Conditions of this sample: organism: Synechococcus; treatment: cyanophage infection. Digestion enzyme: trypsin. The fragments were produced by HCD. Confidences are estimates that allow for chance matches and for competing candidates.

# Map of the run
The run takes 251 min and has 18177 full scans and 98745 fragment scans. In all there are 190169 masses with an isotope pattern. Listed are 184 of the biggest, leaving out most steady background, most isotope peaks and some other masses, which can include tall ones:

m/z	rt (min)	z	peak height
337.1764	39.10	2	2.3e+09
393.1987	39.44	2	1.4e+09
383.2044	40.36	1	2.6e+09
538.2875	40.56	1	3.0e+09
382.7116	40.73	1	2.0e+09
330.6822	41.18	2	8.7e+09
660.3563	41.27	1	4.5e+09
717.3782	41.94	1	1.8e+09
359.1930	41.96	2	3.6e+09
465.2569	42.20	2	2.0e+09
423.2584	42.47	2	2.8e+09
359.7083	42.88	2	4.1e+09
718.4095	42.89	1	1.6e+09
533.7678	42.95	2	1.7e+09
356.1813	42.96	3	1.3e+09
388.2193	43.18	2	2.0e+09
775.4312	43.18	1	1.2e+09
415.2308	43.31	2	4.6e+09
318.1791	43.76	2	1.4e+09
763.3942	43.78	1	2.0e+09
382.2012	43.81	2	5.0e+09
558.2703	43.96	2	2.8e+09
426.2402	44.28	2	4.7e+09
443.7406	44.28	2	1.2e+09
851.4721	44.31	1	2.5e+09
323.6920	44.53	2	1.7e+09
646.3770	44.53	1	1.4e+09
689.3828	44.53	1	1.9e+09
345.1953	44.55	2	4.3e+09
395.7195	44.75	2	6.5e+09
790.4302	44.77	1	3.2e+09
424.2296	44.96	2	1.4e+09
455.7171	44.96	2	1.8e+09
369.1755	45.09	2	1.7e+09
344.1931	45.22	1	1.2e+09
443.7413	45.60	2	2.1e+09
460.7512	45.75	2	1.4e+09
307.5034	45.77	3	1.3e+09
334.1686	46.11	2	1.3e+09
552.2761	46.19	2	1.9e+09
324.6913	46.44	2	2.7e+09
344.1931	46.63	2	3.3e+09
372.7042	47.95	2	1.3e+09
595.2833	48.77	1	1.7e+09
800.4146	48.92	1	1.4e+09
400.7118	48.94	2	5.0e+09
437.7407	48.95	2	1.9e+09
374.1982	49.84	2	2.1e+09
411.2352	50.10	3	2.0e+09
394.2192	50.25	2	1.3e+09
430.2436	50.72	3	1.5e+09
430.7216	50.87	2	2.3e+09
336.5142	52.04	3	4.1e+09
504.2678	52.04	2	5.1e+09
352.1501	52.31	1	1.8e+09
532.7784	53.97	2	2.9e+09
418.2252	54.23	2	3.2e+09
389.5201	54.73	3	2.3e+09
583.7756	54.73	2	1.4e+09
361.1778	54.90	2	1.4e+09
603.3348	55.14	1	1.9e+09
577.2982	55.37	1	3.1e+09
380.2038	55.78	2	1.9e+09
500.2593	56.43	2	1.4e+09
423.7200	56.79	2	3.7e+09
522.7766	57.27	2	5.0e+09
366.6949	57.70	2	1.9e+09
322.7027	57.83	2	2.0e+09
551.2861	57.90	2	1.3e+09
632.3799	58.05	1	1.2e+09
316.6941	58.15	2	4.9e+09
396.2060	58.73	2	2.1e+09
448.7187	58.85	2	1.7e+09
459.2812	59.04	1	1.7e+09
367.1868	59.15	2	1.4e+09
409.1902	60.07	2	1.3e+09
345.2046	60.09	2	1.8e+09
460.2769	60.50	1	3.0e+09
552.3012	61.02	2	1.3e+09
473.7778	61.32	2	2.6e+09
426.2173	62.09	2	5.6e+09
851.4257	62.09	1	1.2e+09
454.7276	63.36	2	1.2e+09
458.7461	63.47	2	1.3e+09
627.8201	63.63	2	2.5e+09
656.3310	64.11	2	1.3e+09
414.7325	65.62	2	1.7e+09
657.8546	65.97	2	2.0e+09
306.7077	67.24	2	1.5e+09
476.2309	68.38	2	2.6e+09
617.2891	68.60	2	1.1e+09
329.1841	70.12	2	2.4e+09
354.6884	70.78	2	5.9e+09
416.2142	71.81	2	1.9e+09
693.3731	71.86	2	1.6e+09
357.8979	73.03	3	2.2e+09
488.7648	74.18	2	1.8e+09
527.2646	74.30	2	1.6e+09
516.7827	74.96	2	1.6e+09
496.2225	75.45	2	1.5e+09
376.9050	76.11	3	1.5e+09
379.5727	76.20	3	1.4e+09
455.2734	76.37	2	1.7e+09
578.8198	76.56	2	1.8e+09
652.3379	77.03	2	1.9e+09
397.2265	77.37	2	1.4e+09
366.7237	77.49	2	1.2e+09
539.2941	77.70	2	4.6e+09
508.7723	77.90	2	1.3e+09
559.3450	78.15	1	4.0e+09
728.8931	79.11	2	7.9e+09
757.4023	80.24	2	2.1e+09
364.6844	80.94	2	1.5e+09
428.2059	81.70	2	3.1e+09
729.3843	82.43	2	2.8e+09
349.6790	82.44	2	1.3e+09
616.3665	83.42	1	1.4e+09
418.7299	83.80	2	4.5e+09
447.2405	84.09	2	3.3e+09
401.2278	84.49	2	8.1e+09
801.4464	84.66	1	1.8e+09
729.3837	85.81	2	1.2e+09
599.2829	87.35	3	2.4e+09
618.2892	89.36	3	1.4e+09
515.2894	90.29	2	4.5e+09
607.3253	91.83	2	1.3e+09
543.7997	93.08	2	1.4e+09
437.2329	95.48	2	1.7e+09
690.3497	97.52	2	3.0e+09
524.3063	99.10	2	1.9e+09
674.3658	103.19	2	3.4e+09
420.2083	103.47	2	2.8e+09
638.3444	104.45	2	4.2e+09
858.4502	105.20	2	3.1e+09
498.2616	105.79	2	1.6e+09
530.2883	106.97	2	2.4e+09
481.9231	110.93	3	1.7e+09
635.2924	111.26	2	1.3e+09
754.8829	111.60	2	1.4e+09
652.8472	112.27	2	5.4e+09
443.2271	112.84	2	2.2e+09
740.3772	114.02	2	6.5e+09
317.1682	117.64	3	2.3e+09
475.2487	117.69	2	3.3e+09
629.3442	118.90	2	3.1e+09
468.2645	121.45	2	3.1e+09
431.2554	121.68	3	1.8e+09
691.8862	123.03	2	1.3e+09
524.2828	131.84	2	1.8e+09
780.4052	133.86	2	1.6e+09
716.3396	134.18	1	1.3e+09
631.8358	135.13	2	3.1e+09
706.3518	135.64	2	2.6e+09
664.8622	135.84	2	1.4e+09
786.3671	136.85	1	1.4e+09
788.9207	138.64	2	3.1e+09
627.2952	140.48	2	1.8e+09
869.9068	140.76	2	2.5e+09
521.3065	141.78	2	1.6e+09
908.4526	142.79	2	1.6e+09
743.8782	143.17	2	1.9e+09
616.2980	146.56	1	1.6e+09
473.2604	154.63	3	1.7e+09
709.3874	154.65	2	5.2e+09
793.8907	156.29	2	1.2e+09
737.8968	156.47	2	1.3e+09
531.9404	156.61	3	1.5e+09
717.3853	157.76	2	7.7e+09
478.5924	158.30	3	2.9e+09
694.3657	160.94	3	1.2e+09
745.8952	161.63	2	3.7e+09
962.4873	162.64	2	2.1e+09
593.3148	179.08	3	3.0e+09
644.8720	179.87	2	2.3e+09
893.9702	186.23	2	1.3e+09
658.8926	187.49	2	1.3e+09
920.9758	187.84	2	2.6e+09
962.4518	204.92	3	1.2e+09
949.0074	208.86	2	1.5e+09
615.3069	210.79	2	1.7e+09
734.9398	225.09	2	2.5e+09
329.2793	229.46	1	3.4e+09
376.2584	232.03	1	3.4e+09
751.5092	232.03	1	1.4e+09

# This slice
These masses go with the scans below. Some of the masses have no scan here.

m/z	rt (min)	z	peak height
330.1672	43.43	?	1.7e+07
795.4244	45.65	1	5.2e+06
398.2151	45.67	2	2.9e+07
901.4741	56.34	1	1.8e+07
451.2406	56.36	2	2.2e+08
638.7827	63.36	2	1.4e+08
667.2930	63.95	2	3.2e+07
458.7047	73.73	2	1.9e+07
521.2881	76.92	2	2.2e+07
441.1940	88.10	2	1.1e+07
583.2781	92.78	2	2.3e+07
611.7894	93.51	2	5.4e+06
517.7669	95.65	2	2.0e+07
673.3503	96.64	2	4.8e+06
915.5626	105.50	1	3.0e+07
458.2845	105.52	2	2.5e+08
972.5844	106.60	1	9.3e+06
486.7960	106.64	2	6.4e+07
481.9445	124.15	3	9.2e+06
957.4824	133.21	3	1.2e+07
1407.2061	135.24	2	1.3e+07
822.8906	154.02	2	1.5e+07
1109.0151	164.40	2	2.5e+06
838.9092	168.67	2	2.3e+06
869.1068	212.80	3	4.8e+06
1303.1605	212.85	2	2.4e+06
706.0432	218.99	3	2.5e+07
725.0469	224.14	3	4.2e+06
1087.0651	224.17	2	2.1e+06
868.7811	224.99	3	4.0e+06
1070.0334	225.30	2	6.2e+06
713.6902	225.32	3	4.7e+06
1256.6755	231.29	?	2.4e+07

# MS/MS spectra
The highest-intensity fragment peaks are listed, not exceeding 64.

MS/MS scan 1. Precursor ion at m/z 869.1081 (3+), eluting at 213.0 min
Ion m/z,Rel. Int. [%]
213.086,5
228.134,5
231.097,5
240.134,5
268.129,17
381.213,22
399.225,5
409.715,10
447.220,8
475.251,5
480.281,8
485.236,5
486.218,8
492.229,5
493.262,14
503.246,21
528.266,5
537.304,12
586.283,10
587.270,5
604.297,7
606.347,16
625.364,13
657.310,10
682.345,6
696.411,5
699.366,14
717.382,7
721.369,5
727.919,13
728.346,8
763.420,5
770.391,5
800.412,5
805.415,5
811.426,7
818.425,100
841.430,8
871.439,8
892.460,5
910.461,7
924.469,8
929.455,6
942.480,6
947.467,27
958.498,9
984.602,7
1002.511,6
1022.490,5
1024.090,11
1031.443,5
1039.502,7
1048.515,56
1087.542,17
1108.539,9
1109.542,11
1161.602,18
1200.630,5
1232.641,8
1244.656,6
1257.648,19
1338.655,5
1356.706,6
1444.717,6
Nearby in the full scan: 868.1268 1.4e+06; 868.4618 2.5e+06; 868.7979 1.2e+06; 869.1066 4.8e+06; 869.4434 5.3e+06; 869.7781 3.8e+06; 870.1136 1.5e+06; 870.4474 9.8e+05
Peptide call: SSTNLTIN[+0.9840]GLLEEALTEPDIGTTSK
Posterior probability: 95%
Other possibilities: none close
Peaks accounted for:
- y8, 818.43
- y10, 1048.52
- y9, 947.47
- b5, 503.25
- y11, 1161.60
- y6, 606.35
- y5, 493.26
- b7-18, 699.37
- y8^2+, 409.72
- b6-18, 586.28
- y12, 1232.64
- b5-17, 486.22
- b6, 604.30
- b7, 717.38
- y9-18, 929.46
- b14, 1444.72
- b10, 1002.51
- y5-18, 475.25
- b5-18, 485.24
- internal TE, 231.10
- internal PD, 213.09
- internal IN[+0.9840]GL, 399.23
- b6-17, 587.27
- internal NL, 228.13
- y7, 721.37
- y8-18, 800.41

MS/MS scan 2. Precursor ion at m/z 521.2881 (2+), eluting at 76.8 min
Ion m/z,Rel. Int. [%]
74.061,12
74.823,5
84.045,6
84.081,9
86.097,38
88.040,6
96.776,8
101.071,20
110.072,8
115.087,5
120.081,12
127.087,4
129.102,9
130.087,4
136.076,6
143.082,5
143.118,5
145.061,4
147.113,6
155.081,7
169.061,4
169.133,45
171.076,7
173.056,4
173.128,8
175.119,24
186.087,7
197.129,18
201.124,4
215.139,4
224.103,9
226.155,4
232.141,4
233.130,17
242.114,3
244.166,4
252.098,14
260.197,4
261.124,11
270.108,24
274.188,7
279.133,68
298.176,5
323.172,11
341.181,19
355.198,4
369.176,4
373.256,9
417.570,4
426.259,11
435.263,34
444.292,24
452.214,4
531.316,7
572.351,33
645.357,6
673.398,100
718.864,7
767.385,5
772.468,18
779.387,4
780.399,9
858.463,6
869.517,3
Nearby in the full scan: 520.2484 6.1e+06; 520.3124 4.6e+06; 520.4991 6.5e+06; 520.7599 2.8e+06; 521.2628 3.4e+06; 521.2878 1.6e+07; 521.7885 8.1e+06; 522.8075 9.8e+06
Peptide call: DGPVTQAVVR
Posterior probability: 99%
Other possibilities: none close
Peaks accounted for:
- y6, 673.40
- internal PV-28, 169.13
- y8^2+, 435.26
- y5, 572.35
- b3, 270.11
- y4, 444.29
- y1, 175.12
- imm Q, 101.07
- a4, 341.18
- internal PV, 197.13
- y7, 772.47
- b3-18, 252.10
- imm T, 74.06
- y8-18^2+, 426.26
- y3, 373.26
- internal VT-28, 173.13
- internal GP, 155.08
- y2, 274.19
- imm Q-17, 84.05
- a1, 88.04
- internal PVT, 298.18
- b5-18, 452.21
- internal VT, 201.12
- b2, 173.06
- b4, 369.18
- internal GP-28, 127.09
- a2, 145.06
- internal GPVT, 355.20
- y8, 869.52
- a3, 242.11

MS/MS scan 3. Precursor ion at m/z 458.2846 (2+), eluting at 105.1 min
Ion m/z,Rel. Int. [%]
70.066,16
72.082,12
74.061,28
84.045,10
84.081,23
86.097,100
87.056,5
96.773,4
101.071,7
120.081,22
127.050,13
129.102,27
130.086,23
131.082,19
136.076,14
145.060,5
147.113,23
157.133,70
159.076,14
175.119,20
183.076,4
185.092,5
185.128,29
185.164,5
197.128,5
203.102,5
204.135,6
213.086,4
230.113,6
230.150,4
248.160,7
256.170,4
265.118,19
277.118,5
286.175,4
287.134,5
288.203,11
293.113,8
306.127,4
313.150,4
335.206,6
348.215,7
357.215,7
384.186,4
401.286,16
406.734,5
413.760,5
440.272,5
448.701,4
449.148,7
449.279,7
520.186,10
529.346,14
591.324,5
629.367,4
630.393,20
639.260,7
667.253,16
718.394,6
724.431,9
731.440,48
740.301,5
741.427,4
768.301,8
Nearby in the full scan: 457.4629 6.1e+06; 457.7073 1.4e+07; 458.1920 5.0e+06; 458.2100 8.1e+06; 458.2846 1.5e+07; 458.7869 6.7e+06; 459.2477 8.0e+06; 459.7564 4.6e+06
Peptide call: ALTTQLIR
Posterior probability: 99%
Other possibilities: none close
Peaks accounted for:
- imm L/I, 86.10
- a2, 157.13
- y6, 731.44
- b2, 185.13
- imm T, 74.06
- y1, 175.12
- y5, 630.39
- y3, 401.29
- y4, 529.35
- y2, 288.20
- imm Q-17, 84.05
- imm Q, 101.07
- y6-18^2+, 357.22
- prec-18^2+, 449.28
- internal TQ, 230.11
- y7-18^2+, 413.76
- internal TT-18, 185.09
- internal TT, 203.10
- b3, 286.18

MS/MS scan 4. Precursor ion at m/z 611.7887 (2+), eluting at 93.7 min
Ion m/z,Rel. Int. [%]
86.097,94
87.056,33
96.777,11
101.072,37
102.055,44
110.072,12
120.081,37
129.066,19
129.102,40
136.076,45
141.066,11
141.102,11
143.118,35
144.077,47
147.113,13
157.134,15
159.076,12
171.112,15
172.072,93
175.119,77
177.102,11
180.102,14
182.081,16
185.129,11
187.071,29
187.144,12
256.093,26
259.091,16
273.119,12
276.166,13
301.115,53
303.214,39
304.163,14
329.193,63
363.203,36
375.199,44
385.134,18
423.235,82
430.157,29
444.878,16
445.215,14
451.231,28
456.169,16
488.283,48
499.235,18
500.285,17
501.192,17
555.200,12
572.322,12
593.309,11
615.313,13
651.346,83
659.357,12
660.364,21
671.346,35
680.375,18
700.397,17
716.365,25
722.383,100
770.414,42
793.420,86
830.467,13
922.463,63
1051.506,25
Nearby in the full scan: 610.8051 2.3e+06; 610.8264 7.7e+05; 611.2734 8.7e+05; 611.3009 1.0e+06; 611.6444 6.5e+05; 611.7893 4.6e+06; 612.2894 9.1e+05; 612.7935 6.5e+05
Peptide call: [+57.0215]-GGEEAAYLAER
Posterior probability: 75%
Other possibilities: other, probability 25%
Peaks accounted for:
- y6, 722.38
- imm L/I, 86.10
- b2, 172.07
- y7, 793.42
- y5, 651.35
- y1, 175.12
- y8, 922.46
- b3, 301.12
- y4, 488.28
- a2, 144.08
- imm Y, 136.08
- y3, 375.20
- imm E, 102.06
- a1, 87.06
- b4, 430.16
- internal GE, 187.07
- y9, 1051.51
- b5, 501.19
- internal EE, 259.09
- internal LA-28, 157.13
- y2, 304.16
- internal GE-28, 159.08
- a3, 273.12
- internal LA, 185.13

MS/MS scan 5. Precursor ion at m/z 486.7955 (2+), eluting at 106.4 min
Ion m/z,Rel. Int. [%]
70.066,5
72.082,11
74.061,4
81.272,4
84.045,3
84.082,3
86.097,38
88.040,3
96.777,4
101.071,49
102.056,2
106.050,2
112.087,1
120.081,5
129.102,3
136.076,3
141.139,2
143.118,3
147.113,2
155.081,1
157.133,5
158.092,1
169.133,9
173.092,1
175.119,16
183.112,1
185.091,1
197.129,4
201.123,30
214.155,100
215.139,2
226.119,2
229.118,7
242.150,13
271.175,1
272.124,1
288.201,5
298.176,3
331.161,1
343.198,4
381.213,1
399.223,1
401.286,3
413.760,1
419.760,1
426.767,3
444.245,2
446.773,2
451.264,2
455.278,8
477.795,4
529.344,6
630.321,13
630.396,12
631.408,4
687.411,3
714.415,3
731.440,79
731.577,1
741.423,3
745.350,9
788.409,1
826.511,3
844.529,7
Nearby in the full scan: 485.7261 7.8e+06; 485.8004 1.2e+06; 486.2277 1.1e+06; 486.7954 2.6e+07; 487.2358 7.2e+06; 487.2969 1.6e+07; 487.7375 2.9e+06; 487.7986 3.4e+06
Compared with scan 3, the neutral mass is about 57.02 Da heavier. Recurring here: scan 3's y1, y2, y3, y4, y5 and y6. Moved by the same mass: that scan's b2 to 242.15, b3 to 343.20.
Peptide call: [+57.0215]-ALTTQLIR
Posterior probability: 85%
Other possibilities: other, probability 15%
Peaks accounted for:
- a2, 214.16
- y6, 731.44
- a1, 101.07
- imm L/I, 86.10
- y1, 175.12
- b2, 242.15
- y5, 630.40
- y7, 844.53
- y4, 529.34
- y2, 288.20
- prec-18^2+, 477.80
- internal LT-18, 197.13
- imm T, 74.06
- b3, 343.20
- y3, 401.29
- y7-18, 826.51
- imm Q-17, 84.05
- y6-17, 714.42
- b4, 444.25
- internal LT, 215.14
- internal TTQ, 331.16
- y2-17, 271.18
- y7-18^2+, 413.76
- imm R-17, 112.09
- y1-17, 158.09

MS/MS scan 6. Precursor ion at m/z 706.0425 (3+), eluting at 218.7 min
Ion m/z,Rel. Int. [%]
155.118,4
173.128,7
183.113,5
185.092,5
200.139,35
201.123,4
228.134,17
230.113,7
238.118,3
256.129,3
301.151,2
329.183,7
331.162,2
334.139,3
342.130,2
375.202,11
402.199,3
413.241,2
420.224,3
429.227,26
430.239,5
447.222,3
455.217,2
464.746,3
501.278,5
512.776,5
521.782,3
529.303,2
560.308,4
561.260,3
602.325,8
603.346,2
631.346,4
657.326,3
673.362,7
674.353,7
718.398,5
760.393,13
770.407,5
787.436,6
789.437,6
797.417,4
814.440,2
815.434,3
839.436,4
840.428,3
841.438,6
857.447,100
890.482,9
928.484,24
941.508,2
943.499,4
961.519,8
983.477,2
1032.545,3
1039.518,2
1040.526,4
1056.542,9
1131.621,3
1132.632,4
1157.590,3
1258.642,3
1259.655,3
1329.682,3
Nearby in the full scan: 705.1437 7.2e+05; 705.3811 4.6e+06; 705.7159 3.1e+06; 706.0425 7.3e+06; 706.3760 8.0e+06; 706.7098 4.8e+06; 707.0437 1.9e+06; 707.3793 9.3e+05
Peptide call: NLFADLLATTQAPSATATGPR
Posterior probability: 99%
Other possibilities: none close
Peaks accounted for:
- y9, 857.45
- a2, 200.14
- y9^2+, 429.23
- y10, 928.48
- b2, 228.13
- y8, 760.39
- b3, 375.20
- y11, 1056.54
- y6, 602.33
- b6, 674.35
- y7, 673.36
- internal TQ, 230.11
- b7, 787.44
- b8-17, 841.44
- y4, 430.24
- b7-17, 770.41
- internal PS, 185.09
- y5, 501.28
- y9-18, 839.44
- y9-17, 840.43
- y12, 1157.59
- b12, 1259.66
- internal LFAD, 447.22
- y14, 1329.68
- y10^2+, 464.75
- y13, 1258.64
- b6-17, 657.33
- internal FAD, 334.14
- internal APS, 256.13
- internal ATTQ, 402.20
- y9-18^2+, 420.22
- internal APS-18, 238.12
- internal TQA, 301.15
- internal TTQ, 331.16
- internal ADLL, 413.24
- b9-18, 941.51
- y11-17, 1039.52

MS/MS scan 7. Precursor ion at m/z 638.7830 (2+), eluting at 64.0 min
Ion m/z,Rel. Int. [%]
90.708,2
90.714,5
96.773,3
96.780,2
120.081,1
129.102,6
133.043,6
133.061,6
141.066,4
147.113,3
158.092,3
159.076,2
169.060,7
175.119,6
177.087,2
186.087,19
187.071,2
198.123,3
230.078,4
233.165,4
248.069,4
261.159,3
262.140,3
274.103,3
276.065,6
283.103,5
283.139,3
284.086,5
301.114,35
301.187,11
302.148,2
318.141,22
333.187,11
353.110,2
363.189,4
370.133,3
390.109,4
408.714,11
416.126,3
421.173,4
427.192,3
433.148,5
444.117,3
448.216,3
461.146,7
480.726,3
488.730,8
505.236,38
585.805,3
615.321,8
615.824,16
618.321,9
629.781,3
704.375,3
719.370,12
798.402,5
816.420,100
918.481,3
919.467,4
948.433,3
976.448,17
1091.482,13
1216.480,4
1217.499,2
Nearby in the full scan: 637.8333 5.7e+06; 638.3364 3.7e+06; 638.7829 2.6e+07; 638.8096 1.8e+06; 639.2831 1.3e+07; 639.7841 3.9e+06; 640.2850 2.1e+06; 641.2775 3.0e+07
Peptide call: ANDC[+57.0215]PTIGDSAR
Posterior probability: 99%
Other possibilities: none close
Peaks accounted for:
- y8, 816.42
- y5, 505.24
- b3, 301.11
- b2, 186.09
- y9, 976.45
- y10, 1091.48
- y7, 719.37
- y3, 333.19
- y8^2+, 408.71
- y6, 618.32
- y9^2+, 488.73
- b2-17, 169.06
- b4, 461.15
- imm C(cam), 133.04
- y1, 175.12
- internal DC[+57.0215], 276.07
- b3-18, 283.10
- b3-17, 284.09
- a4, 433.15
- internal SA-18, 141.07
- internal NDC[+57.0215], 390.11
- internal ND, 230.08
- internal DC[+57.0215]-28, 248.07
- y4, 448.22
- a2, 158.09
- b4-17, 444.12
- prec-18^2+, 629.78
- internal DSA, 274.10
- internal SA, 159.08

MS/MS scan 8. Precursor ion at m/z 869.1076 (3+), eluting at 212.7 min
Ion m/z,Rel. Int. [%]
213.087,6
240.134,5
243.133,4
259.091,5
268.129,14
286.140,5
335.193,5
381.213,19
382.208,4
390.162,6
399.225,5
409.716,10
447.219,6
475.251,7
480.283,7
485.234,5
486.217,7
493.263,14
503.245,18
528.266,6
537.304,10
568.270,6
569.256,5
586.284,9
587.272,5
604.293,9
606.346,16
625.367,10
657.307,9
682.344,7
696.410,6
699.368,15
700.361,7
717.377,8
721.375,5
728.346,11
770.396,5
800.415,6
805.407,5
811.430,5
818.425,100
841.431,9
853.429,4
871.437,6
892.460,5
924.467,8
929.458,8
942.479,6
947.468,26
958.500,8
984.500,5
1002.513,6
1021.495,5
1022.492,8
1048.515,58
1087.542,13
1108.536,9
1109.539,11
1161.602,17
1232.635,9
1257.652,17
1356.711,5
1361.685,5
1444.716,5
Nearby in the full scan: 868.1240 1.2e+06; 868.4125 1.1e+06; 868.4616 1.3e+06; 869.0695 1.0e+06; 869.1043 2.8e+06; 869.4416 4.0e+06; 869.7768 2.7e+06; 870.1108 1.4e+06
Same precursor as scan 1 and at about the same time. Recurring here: that scan's y6, y7, y8, y8^2+, y9, y10, y11 and y12.
Peptide call: SSTNLTIN[+0.9840]GLLEEALTEPDIGTTSK
Posterior probability: 95%
Other possibilities: none close
Peaks accounted for:
- y8, 818.43
- y10, 1048.52
- y9, 947.47
- b5, 503.25
- y11, 1161.60
- y6, 606.35
- b7-18, 699.37
- y5, 493.26
- y8^2+, 409.72
- b6-18, 586.28
- y12, 1232.64
- b6, 604.29
- b7, 717.38
- y9-18, 929.46
- b5-17, 486.22
- y5-18, 475.25
- b10, 1002.51
- internal PD, 213.09
- y8-18, 800.42
- b4, 390.16
- y7, 721.38
- internal IN[+0.9840]GL, 399.23
- b6-17, 587.27
- b10-18, 984.50
- b5-18, 485.23
- y13, 1361.69
- b14, 1444.72
- internal EE, 259.09
- internal IN[+0.9840]G, 286.14
- y3, 335.19
- internal LE, 243.13

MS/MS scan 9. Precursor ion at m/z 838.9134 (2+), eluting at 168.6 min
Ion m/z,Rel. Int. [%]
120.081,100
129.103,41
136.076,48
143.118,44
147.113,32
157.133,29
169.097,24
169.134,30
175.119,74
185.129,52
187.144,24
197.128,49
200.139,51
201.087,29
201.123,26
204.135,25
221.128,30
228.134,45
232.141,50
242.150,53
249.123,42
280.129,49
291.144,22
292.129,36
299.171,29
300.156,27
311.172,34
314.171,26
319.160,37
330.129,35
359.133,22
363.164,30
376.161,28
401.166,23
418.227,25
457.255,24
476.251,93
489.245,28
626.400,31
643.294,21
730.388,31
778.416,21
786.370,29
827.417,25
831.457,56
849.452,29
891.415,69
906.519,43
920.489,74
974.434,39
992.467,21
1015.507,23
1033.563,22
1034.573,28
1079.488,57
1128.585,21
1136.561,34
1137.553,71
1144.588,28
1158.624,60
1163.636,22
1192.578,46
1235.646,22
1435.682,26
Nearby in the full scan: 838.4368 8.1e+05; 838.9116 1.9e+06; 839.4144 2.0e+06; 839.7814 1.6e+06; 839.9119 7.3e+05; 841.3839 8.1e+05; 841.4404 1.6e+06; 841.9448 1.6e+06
Peptide call: LQGWLSTPAWM[+15.9949]QSR
Posterior probability: 99%
Other possibilities: none close
Peaks accounted for:
- y1, 175.12
- y7, 891.42
- y9, 1079.49
- b2, 242.15
- y10, 1192.58
- b3, 299.17
- y12, 1435.68
- y7-64, 827.42
- y10-64, 1128.59
- y8, 992.47

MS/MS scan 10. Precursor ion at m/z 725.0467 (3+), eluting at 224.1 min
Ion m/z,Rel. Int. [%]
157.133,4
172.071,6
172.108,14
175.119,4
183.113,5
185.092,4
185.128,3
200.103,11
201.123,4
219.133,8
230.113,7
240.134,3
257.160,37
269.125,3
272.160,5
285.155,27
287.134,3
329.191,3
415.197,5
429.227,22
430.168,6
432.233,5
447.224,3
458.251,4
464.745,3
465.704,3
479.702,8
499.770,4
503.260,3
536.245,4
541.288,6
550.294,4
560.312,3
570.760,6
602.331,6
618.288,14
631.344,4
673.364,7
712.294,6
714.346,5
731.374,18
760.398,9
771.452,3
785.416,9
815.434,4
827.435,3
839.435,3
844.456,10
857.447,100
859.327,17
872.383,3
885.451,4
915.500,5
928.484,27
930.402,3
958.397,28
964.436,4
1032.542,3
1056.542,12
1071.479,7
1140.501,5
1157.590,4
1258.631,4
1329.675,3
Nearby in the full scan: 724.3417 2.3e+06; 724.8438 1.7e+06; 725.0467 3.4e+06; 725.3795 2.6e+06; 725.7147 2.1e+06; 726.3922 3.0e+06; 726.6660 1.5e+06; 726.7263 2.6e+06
Against scan 6, this peptide measures about 57.01 Da heavier. Shared peaks include scan 6's y9, y9^2+, y10, y10^2+, y11, y12, y13 and y14. Shifted by that mass: that scan's b2 to 285.16, b6 to 731.37, b7 to 844.46.
Peptide call: [+57.0215]-NLFADLLATTQAPSATATGPR
Posterior probability: 85%
Other possibilities: other, probability 15%
Peaks accounted for:
- y9, 857.45
- a2, 257.16
- b2, 285.16
- y10, 928.48
- y9^2+, 429.23
- b6, 731.37
- b5, 618.29
- internal QA-28, 172.11
- y11, 1056.54
- internal QA, 200.10
- b7, 844.46
- y8, 760.40
- internal TQ, 230.11
- y7, 673.36
- y6, 602.33
- b1, 172.07
- b8, 915.50
- b6-17, 714.35
- b3-17, 415.20
- y1, 175.12
- internal PS, 185.09
- y12, 1157.59
- internal LA-28, 157.13
- y13, 1258.63
- y10^2+, 464.75
- internal LFAD, 447.22
- b7-17, 827.44
- b4, 503.26
- y9-18, 839.44
- internal LA, 185.13
- y3, 329.19
- y14, 1329.68

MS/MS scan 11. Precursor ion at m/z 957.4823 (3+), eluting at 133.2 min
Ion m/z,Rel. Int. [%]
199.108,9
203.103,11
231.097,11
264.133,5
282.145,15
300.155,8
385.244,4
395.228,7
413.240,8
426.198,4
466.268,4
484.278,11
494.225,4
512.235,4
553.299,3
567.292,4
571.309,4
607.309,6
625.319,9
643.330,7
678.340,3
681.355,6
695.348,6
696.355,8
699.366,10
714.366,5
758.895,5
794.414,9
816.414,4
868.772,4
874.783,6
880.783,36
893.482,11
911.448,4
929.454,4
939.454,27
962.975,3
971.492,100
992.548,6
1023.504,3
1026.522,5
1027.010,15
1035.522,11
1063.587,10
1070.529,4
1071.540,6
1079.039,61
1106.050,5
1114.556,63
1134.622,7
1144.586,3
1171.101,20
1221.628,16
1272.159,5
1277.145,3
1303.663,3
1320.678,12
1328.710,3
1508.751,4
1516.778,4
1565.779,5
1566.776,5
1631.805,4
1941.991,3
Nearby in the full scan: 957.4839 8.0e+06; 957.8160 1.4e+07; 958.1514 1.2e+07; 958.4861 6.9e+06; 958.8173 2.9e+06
Peptide call: TEPTTLASQPNVDTSH[+57.0215]AAVVVQQTYR
Posterior probability: 90%
Other possibilities: none close
Peaks accounted for:
- y17^2+, 971.49
- y20^2+, 1114.56
- y19^2+, 1079.04
- y24^3+, 880.78
- y21^2+, 1171.10
- y22^2+, 1221.63
- y18-17^2+, 1027.01
- y24^2+, 1320.68
- b2, 231.10
- y18^2+, 1035.52
- a2, 203.10
- internal PTTLA, 484.28
- y7, 893.48
- y9, 1063.59
- y12-18^2+, 699.37
- b6-18, 625.32
- internal PT, 199.11
- y6, 794.41
- a3, 300.16
- b7-18, 696.36
- internal PTTL, 413.24
- y10, 1134.62
- b6, 643.33
- y8, 992.55
- y5, 695.35
- y23^2+, 1272.16
- b10, 1026.52
- y20-17^2+, 1106.05
- b7, 714.37
- y13^2+, 758.90
- internal PTTLAS, 571.31
- y14^2+, 816.41
- b9, 929.45
- b9-18, 911.45
- y19-17^2+, 1070.53
- internal PNVD, 426.20
- b5-18, 512.24
- y14, 1631.81
- y4, 567.29
- y13, 1516.78
- y11, 1328.71
- y17-17^2+, 962.98
- y17, 1941.99

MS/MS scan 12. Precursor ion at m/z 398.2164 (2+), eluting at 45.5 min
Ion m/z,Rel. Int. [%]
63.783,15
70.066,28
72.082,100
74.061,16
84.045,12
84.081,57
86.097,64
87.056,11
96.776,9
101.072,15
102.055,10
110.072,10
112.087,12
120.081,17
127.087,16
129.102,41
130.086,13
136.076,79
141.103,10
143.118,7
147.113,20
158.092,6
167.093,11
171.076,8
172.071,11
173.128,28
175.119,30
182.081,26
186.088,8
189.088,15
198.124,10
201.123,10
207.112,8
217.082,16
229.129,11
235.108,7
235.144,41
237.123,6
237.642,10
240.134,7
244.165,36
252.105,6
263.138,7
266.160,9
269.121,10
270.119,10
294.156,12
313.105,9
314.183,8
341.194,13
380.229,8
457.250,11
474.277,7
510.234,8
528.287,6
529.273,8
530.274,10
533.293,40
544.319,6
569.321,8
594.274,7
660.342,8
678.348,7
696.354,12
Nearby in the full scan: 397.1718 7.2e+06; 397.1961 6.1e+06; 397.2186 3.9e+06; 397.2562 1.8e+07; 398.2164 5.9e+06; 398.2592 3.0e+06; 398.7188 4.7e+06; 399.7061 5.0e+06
Peptide call: VYTSTPK
Posterior probability: 90%
Other possibilities: none close
Peaks accounted for:
- imm V, 72.08
- imm Y, 136.08
- imm K-17, 84.08
- y1-18, 129.10
- a2, 235.14
- y5, 533.29
- y2, 244.17
- imm P, 70.07
- y1, 147.11
- imm T, 74.06
- y1-17, 130.09
- y6, 696.35
- b2, 263.14
- y6-18, 678.35

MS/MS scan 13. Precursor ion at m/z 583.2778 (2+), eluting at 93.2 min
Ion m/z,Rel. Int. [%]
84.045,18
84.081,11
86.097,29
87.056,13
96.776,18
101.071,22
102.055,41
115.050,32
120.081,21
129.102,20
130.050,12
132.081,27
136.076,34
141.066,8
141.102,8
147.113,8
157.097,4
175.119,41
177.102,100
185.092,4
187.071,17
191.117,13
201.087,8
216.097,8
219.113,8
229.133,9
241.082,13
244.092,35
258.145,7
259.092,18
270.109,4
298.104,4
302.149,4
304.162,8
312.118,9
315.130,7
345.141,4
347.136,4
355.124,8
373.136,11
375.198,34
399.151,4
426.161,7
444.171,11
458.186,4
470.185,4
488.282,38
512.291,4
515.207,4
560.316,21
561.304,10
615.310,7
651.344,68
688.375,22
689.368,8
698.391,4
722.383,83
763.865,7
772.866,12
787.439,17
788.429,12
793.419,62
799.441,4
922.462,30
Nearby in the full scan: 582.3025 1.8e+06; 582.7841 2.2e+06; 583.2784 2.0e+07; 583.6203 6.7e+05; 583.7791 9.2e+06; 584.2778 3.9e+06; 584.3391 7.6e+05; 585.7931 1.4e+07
Peptide call: GGEEAAYLAER
Posterior probability: 99%
Other possibilities: none close
Peaks accounted for:
- y6, 722.38
- y5, 651.34
- y7, 793.42
- imm E, 102.06
- y1, 175.12
- y4, 488.28
- b3, 244.09
- y3, 375.20
- imm Y, 136.08
- b2, 115.05
- y8, 922.46
- imm L/I, 86.10
- internal EE, 259.09
- imm E-18, 84.05
- internal GE, 187.07
- internal EE-18, 241.08
- a2, 87.06
- b5, 444.17
- b4, 373.14
- internal EA, 201.09
- y2, 304.16
- b4-18, 355.12
- a3, 216.10
- b5-18, 426.16
- a4, 345.14
- b6, 515.21

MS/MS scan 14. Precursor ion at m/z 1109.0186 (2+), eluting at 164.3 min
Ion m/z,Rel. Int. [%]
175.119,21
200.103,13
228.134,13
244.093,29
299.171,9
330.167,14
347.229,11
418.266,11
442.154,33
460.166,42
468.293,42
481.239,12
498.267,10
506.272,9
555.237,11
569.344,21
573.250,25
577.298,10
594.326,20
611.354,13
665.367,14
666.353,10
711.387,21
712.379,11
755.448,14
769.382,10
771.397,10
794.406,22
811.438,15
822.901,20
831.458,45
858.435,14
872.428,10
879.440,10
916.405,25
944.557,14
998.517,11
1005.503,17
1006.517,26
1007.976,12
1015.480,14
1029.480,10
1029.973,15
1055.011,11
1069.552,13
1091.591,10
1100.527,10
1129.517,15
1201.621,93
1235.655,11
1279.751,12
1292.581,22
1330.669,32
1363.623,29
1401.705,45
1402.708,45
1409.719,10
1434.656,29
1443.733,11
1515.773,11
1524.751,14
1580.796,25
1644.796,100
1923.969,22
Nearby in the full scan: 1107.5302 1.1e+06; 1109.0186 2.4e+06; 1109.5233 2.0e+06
Peptide call: NESELPIAAYNVSGEYSM[+15.9949]VK
Posterior probability: 90%
Other possibilities: none close
Peaks accounted for:
- y15, 1644.80
- b4, 460.17
- b4-18, 442.15
- b2, 244.09
- y13, 1434.66
- y12, 1363.62
- y15-64, 1580.80
- y8, 916.41
- b5, 573.25
- y11, 1292.58
- y15^2+, 822.90
- y10, 1129.52
- internal SEL, 330.17
- y9, 1015.48
- b5-18, 555.24
- y16^2+, 879.44

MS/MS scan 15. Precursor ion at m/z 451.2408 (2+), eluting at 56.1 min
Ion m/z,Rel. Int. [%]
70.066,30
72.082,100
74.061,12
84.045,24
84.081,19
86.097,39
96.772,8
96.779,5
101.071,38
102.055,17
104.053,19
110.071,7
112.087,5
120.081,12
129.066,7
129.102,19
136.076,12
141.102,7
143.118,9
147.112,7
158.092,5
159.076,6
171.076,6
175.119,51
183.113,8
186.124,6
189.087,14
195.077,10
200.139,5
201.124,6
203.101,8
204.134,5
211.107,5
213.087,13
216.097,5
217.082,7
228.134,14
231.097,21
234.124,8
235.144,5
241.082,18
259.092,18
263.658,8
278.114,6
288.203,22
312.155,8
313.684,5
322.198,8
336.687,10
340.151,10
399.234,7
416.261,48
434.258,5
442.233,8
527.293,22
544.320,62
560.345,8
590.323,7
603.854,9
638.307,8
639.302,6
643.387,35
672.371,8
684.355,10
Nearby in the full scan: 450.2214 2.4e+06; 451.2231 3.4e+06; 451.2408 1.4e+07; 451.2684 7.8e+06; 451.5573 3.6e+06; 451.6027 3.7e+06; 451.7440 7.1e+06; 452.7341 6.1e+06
Peptide call: EEVQQLR
Posterior probability: 99%
Other possibilities: none close
Peaks accounted for:
- imm V, 72.08
- y4, 544.32
- y1, 175.12
- y3, 416.26
- imm L/I, 86.10
- imm Q, 101.07
- y5, 643.39
- imm E-18, 84.05
- y2, 288.20
- y4-17, 527.29
- a2, 231.10
- b2-18, 241.08
- b2, 259.09
- a1, 102.06
- internal VQ, 228.13
- b3-18, 340.15
- y5^2+, 322.20
- prec-18^2+, 442.23
- y3-17, 399.23
- imm R-17, 112.09
- internal VQ-28, 200.14
- y1-17, 158.09
- y5-17^2+, 313.68

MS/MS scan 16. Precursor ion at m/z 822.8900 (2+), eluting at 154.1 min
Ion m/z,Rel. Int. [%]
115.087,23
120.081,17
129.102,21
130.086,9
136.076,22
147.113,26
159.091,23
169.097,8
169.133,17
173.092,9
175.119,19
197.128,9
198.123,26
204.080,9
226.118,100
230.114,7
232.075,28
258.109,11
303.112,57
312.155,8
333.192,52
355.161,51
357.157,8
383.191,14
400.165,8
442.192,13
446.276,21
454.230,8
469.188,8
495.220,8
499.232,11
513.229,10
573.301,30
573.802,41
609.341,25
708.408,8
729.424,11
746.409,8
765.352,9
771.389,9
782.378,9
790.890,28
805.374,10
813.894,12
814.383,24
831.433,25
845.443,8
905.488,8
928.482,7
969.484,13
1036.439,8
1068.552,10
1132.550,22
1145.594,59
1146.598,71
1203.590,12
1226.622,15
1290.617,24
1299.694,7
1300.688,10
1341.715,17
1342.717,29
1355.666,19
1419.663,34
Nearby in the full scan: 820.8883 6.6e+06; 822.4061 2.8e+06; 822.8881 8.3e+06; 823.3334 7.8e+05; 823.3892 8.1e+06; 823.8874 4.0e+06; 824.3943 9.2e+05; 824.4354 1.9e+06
Peptide call: PQESAYNM[+15.9949]VYLWK
Posterior probability: 99%
Other possibilities: none close
Peaks accounted for:
- b2, 226.12
- y2, 333.19
- b3, 355.16
- y11, 1419.66
- prec-64^2+, 790.89
- y1, 147.11
- a2, 198.12
- y4, 609.34
- y10, 1290.62
- prec-17^2+, 814.38
- imm W, 159.09
- imm Y, 136.08
- y8, 1132.55
- y1-18, 129.10
- y3, 446.28
- y11-64, 1355.67
- y10-64, 1226.62
- y7, 969.48
- b4, 442.19
- y9, 1203.59
- internal QE, 258.11
- b5, 513.23
- y8-64, 1068.55
- y1-17, 130.09
- y12-18^2+, 765.35
- b5-18, 495.22
- b9, 1036.44
- y5, 708.41
- y7-64, 905.49
- internal QE-28, 230.11

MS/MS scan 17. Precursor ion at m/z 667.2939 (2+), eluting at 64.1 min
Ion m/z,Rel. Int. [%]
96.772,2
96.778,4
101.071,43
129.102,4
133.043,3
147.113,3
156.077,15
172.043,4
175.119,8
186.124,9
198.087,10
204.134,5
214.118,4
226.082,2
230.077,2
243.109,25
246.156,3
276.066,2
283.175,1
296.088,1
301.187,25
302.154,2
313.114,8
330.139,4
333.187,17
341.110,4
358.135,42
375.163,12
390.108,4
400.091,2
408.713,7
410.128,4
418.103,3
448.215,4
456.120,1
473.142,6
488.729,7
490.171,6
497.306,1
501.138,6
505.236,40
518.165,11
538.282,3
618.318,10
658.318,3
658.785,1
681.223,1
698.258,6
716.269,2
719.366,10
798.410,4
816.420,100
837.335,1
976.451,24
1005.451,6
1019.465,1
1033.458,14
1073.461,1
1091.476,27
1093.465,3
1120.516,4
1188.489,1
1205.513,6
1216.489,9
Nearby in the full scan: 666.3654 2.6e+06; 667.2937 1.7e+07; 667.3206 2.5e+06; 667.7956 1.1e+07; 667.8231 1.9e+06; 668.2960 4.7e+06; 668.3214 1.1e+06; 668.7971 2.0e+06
Against scan 7, the neutral mass is about 57.02 Da heavier. Recurring here: that scan's y5, y6, y7, y8, y8^2+, y9, y9^2+ and y10. Moved by the same mass: that scan's b2 to 243.11, b3 to 358.14, b4 to 518.17.
Peptide call: [+57.0215]-ANDC[+57.0215]PTIGDSAR
Posterior probability: 75%
Other possibilities: other, probability 25%
Peaks accounted for:
- y8, 816.42
- a1, 101.07
- b3, 358.14
- y5, 505.24
- y10, 1091.48
- b2, 243.11
- y9, 976.45
- y3, 333.19
- b4, 518.17
- y7, 719.37
- y6, 618.32
- y1, 175.12
- y8^2+, 408.71
- y9^2+, 488.73
- b4-17, 501.14
- a4, 490.17
- b6-18, 698.26
- y11, 1205.51
- b3-17, 341.11
- y4, 448.22
- internal NDC[+57.0215], 390.11
- y8-18, 798.41
- a3, 330.14
- imm C(cam), 133.04
- y2, 246.16
- b6, 716.27
- internal DC[+57.0215], 276.07
- b2-17, 226.08
- internal ND, 230.08
- y10-18, 1073.46
- y11-17, 1188.49
- prec-17^2+, 658.79

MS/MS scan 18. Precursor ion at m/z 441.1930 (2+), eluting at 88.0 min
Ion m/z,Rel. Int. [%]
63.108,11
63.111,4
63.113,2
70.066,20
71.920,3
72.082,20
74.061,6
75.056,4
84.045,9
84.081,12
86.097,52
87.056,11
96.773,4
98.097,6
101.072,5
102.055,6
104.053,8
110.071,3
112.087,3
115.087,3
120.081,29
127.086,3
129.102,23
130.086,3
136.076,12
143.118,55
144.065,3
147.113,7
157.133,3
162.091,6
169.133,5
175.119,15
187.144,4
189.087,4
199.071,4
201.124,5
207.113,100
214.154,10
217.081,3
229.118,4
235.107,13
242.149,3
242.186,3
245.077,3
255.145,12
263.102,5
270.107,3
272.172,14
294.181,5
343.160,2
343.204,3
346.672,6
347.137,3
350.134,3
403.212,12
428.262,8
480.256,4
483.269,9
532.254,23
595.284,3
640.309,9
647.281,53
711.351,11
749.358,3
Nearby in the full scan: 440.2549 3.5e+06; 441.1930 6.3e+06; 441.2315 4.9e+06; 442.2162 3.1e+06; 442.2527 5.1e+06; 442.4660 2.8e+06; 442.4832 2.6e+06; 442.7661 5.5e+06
Peptide call: SFDEMPR
Posterior probability: 99%
Other possibilities: none close
Peaks accounted for:
- a2, 207.11
- y5, 647.28
- imm F, 120.08
- y4, 532.25
- imm P, 70.07
- y1, 175.12
- y2, 272.17
- b2, 235.11
- y3, 403.21
- y2-17, 255.15
- imm E-18, 84.05
- imm M, 104.05
- imm E, 102.06
- internal FD, 263.10
- b3, 350.13
- internal DE, 245.08
- imm R-17, 112.09
- internal DE-28, 217.08

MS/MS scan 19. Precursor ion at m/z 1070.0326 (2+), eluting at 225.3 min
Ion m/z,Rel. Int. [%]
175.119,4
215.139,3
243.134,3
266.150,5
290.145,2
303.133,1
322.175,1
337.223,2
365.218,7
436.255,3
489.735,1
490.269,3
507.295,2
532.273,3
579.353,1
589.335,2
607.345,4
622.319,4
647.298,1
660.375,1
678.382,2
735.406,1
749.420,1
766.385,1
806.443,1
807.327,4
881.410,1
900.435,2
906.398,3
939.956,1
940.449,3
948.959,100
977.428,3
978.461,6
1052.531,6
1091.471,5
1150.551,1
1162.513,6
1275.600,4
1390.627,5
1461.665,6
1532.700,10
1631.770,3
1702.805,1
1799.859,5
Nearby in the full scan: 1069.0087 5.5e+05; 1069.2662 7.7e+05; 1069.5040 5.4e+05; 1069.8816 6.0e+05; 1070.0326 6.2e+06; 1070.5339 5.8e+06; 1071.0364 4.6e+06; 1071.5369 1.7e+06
Peptide call: ELPPAVAADLANAVC[+57.0215]DLEDR
Posterior probability: 90%
Other possibilities: none close
Peaks accounted for:
- y18^2+, 948.96
- y14, 1532.70
- internal PPAV, 365.22
- y13, 1461.67
- y10, 1162.51
- y17, 1799.86
- y9, 1091.47
- internal PPA, 266.15
- y12, 1390.63
- y11, 1275.60
- b6, 607.35
- y6, 807.33
- y1, 175.12
- internal PPAVA, 436.26
- b2, 243.13
- y15, 1631.77
- b5-18, 490.27
- y4, 532.27
- a2, 215.14
- y7, 906.40
- y8, 977.43
- y18-17^2+, 940.45
- b7, 678.38
- b6-18, 589.34
- internal PPAVAA, 507.30
- y17^2+, 900.44
- y2, 290.15
- y5, 647.30
- b8, 749.42
- a6, 579.35
- y16, 1702.81
- y18-18^2+, 939.96
- b3-18, 322.18
- b7-18, 660.38

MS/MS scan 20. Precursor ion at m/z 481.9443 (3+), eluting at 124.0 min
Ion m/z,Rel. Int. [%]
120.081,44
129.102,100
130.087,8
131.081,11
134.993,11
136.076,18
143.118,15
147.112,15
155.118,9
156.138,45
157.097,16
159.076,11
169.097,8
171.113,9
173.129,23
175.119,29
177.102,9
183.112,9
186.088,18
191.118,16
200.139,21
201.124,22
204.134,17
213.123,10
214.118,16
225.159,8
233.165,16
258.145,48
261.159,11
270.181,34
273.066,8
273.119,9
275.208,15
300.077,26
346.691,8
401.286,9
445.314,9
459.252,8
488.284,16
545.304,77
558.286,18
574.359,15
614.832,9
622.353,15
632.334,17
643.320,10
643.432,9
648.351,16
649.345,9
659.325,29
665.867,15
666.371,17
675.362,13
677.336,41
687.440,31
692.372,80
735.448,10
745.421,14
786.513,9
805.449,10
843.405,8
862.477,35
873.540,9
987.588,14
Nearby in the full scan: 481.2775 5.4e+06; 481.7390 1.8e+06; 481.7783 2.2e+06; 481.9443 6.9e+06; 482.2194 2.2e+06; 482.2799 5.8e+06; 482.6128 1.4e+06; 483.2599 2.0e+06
Peptide call: LSANANSVLEAVKK
Posterior probability: 99%
Other possibilities: none close
Peaks accounted for:
- y1-18, 129.10
- y6, 687.44
- a2, 173.13
- b2, 201.12
- y13^2+ 13C, 666.37
- y13^2+, 665.87
- y1, 147.11
- y5, 574.36
- y12^2+, 622.35
- y2, 275.21
- y9, 987.59
- y8, 873.54
- b2-18, 183.11
- y7, 786.51
- y4, 445.31
- y1-17, 130.09
Likely interfering peptide: VGLFGGAGVGK, 2+, precursor 481.28. Ions: b2 157.10, y2 204.13, b3 270.18, y6 488.28, y7 545.30, y8 692.37, y10 862.48

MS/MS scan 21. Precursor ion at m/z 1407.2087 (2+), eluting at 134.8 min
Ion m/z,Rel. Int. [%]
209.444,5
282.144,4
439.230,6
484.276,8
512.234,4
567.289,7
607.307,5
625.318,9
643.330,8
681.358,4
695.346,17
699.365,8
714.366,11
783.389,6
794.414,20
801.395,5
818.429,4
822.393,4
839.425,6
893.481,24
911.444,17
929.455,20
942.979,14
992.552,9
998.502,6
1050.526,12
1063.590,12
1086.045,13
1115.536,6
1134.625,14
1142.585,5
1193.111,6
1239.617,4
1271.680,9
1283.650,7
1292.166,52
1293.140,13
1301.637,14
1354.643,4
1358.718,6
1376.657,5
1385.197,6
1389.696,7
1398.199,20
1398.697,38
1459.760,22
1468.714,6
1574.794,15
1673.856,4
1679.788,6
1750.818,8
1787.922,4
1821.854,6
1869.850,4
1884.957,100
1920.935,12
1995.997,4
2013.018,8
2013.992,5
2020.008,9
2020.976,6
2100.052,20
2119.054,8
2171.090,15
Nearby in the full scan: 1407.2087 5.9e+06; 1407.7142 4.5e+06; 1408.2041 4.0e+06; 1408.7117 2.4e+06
Against scan 11, the neutral mass is about 57.02 Da lighter. The peaks in common include scan 11's b9, y4, y5, y6, y7, y8, y9 and y10. Shifted by that mass, divided by the ion's charge: that scan's y11 to 1271.68, y13 to 1459.76, y14 to 1574.79, y17 to 1884.96, y17^2+ to 942.98.
Peptide call: TEPTTLASQPNVDTSHAAVVVQQTYR
Posterior probability: 99%
Other possibilities: none close
Peaks accounted for:
- y17, 1884.96
- y24^2+, 1292.17
- prec-17^2+, 1398.70
- y7, 893.48
- y13, 1459.76
- y6, 794.41
- b9, 929.46
- prec-18^2+, 1398.20
- y19, 2100.05
- y5, 695.35
- b18^2+, 911.44
- y14, 1574.79
- y20, 2171.09
- y10, 1134.63
- y17^2+, 942.98
- y20^2+, 1086.05
- y9, 1063.59
- b19, 1920.94
- y19^2+, 1050.53
- b7, 714.37
- b20, 2020.01
- b6-18, 625.32
- y8, 992.55
- y11, 1271.68
- internal PTTLA, 484.28
- b21, 2119.05
- b6, 643.33
- b17, 1750.82
- y18, 2013.02
- y24-17^2+, 1283.65
- y4, 567.29
- b16, 1679.79
- b8-18, 783.39
- y22^2+, 1193.11
- y18-17^2+, 998.50
- y3, 439.23
- b18, 1821.85
- y12, 1358.72
- b8, 801.40
- y21^2+, 1142.59
- y15, 1673.86
- b13, 1354.64
- y18-17, 1996.00
- b12, 1239.62
- y16, 1787.92
- b5-18, 512.23

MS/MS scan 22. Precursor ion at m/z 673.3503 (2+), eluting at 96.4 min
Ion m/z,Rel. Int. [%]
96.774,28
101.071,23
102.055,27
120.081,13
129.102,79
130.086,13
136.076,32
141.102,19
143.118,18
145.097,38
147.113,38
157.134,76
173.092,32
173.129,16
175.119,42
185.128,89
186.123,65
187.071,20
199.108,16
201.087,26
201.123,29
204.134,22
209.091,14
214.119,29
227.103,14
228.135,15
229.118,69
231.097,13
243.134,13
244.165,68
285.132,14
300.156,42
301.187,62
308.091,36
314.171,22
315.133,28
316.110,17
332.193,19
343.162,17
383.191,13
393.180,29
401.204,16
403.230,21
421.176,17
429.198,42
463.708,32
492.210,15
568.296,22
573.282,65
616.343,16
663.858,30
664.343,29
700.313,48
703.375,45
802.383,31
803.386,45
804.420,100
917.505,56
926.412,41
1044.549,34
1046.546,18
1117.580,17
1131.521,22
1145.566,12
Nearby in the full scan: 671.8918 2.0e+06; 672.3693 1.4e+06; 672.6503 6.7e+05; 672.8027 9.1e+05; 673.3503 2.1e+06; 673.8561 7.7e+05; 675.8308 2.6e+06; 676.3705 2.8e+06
Peptide call: LDAELTSNVAGQK
Posterior probability: 99%
Other possibilities: none close
Peaks accounted for:
- y8, 804.42
- y1-18, 129.10
- b2, 229.12
- y9, 917.51
- y7, 703.38
- b3, 300.16
- b4, 429.20
- y1, 147.11
- a2, 201.12
- prec-18^2+, 664.34
- imm E, 102.06
- imm Q, 101.07
- internal AEL, 314.17
- y4, 403.23
- y3, 332.19
- y10, 1046.55
- y11, 1117.58
- y6, 616.34
- a4, 401.20
- internal VAG, 228.14
- y1-17, 130.09

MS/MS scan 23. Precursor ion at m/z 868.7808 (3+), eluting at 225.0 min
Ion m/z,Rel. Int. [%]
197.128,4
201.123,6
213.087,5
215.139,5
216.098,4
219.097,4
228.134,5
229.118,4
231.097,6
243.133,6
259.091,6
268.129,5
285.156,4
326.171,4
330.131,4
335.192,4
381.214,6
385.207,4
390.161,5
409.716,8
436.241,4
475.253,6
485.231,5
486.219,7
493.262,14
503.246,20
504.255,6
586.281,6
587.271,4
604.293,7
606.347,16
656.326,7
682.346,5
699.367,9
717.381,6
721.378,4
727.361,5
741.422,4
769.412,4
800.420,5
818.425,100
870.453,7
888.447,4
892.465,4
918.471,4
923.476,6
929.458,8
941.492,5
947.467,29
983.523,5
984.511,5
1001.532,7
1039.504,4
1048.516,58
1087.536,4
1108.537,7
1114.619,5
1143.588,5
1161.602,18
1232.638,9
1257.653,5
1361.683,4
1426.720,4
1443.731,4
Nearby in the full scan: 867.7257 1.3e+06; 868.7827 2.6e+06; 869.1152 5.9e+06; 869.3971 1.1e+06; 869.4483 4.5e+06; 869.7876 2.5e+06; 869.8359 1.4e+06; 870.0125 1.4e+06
Compared with scan 8, this peptide measures about 0.98 Da lighter. The peaks in common include scan 8's y7, y8, y8^2+, y9, y10, y11, y12 and y13. Moved by the same mass: that scan's b10 to 1001.53, b14 to 1443.73.
Peptide call: SSTNLTINGLLEEALTEPDIGTTSK
Posterior probability: 99%
Other possibilities: none close
Peaks accounted for:
- y8, 818.43
- y10, 1048.52
- y9, 947.47
- b5, 503.25
- y11, 1161.60
- y6, 606.35
- y5, 493.26
- y12, 1232.64
- b7-18, 699.37
- y8^2+, 409.72
- y9-18, 929.46
- b5-17, 486.22
- b10, 1001.53
- b6, 604.29
- b6-18, 586.28
- internal TE, 231.10
- internal EE, 259.09
- internal DI-28, 201.12
- y5-18, 475.25
- internal LE, 243.13
- b7, 717.38
- internal LT, 215.14
- b10-17, 984.51
- b4, 390.16
- b10-18, 983.52
- b5-18, 485.23
- internal PD, 213.09
- y8-18, 800.42
- b11, 1114.62
- internal NL, 228.13
- y11-18, 1143.59
- b14, 1443.73
- b6-17, 587.27
- y13, 1361.68
- y3, 335.19
- internal DI, 229.12
- internal ING, 285.16
- internal PDI, 326.17
- y7, 721.38
- internal TN, 216.10
- internal EEA, 330.13
- internal LT-18, 197.13
- y4, 436.24
- b9, 888.45
- b14-17, 1426.72

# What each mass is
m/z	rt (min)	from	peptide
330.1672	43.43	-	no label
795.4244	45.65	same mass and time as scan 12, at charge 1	VYTSTPK
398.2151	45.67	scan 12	VYTSTPK
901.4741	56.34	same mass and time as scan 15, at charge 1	EEVQQLR
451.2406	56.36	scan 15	EEVQQLR
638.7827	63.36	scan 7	ANDC[+57.0215]PTIGDSAR
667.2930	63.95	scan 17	[+57.0215]-ANDC[+57.0215]PTIGDSAR (uncertain)
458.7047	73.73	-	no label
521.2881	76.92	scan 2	DGPVTQAVVR
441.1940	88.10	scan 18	SFDEMPR
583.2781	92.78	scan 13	GGEEAAYLAER
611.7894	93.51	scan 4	[+57.0215]-GGEEAAYLAER (uncertain)
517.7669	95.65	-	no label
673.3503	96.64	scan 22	LDAELTSNVAGQK
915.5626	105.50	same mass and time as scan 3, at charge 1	ALTTQLIR
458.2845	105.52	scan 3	ALTTQLIR
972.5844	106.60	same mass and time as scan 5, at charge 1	[+57.0215]-ALTTQLIR
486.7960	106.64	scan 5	[+57.0215]-ALTTQLIR
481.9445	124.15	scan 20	LSANANSVLEAVKK
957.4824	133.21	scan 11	TEPTTLASQPNVDTSH[+57.0215]AAVVVQQTYR
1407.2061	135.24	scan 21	TEPTTLASQPNVDTSHAAVVVQQTYR
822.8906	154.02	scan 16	PQESAYNM[+15.9949]VYLWK
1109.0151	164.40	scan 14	NESELPIAAYNVSGEYSM[+15.9949]VK
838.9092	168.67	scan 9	LQGWLSTPAWM[+15.9949]QSR
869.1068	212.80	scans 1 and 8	SSTNLTIN[+0.9840]GLLEEALTEPDIGTTSK
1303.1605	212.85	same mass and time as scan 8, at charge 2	SSTNLTIN[+0.9840]GLLEEALTEPDIGTTSK
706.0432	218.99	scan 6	NLFADLLATTQAPSATATGPR
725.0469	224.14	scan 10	[+57.0215]-NLFADLLATTQAPSATATGPR
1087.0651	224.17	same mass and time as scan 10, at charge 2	[+57.0215]-NLFADLLATTQAPSATATGPR
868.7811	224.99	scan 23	SSTNLTINGLLEEALTEPDIGTTSK
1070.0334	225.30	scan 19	ELPPAVAADLANAVC[+57.0215]DLEDR
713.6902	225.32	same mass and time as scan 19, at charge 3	ELPPAVAADLANAVC[+57.0215]DLEDR
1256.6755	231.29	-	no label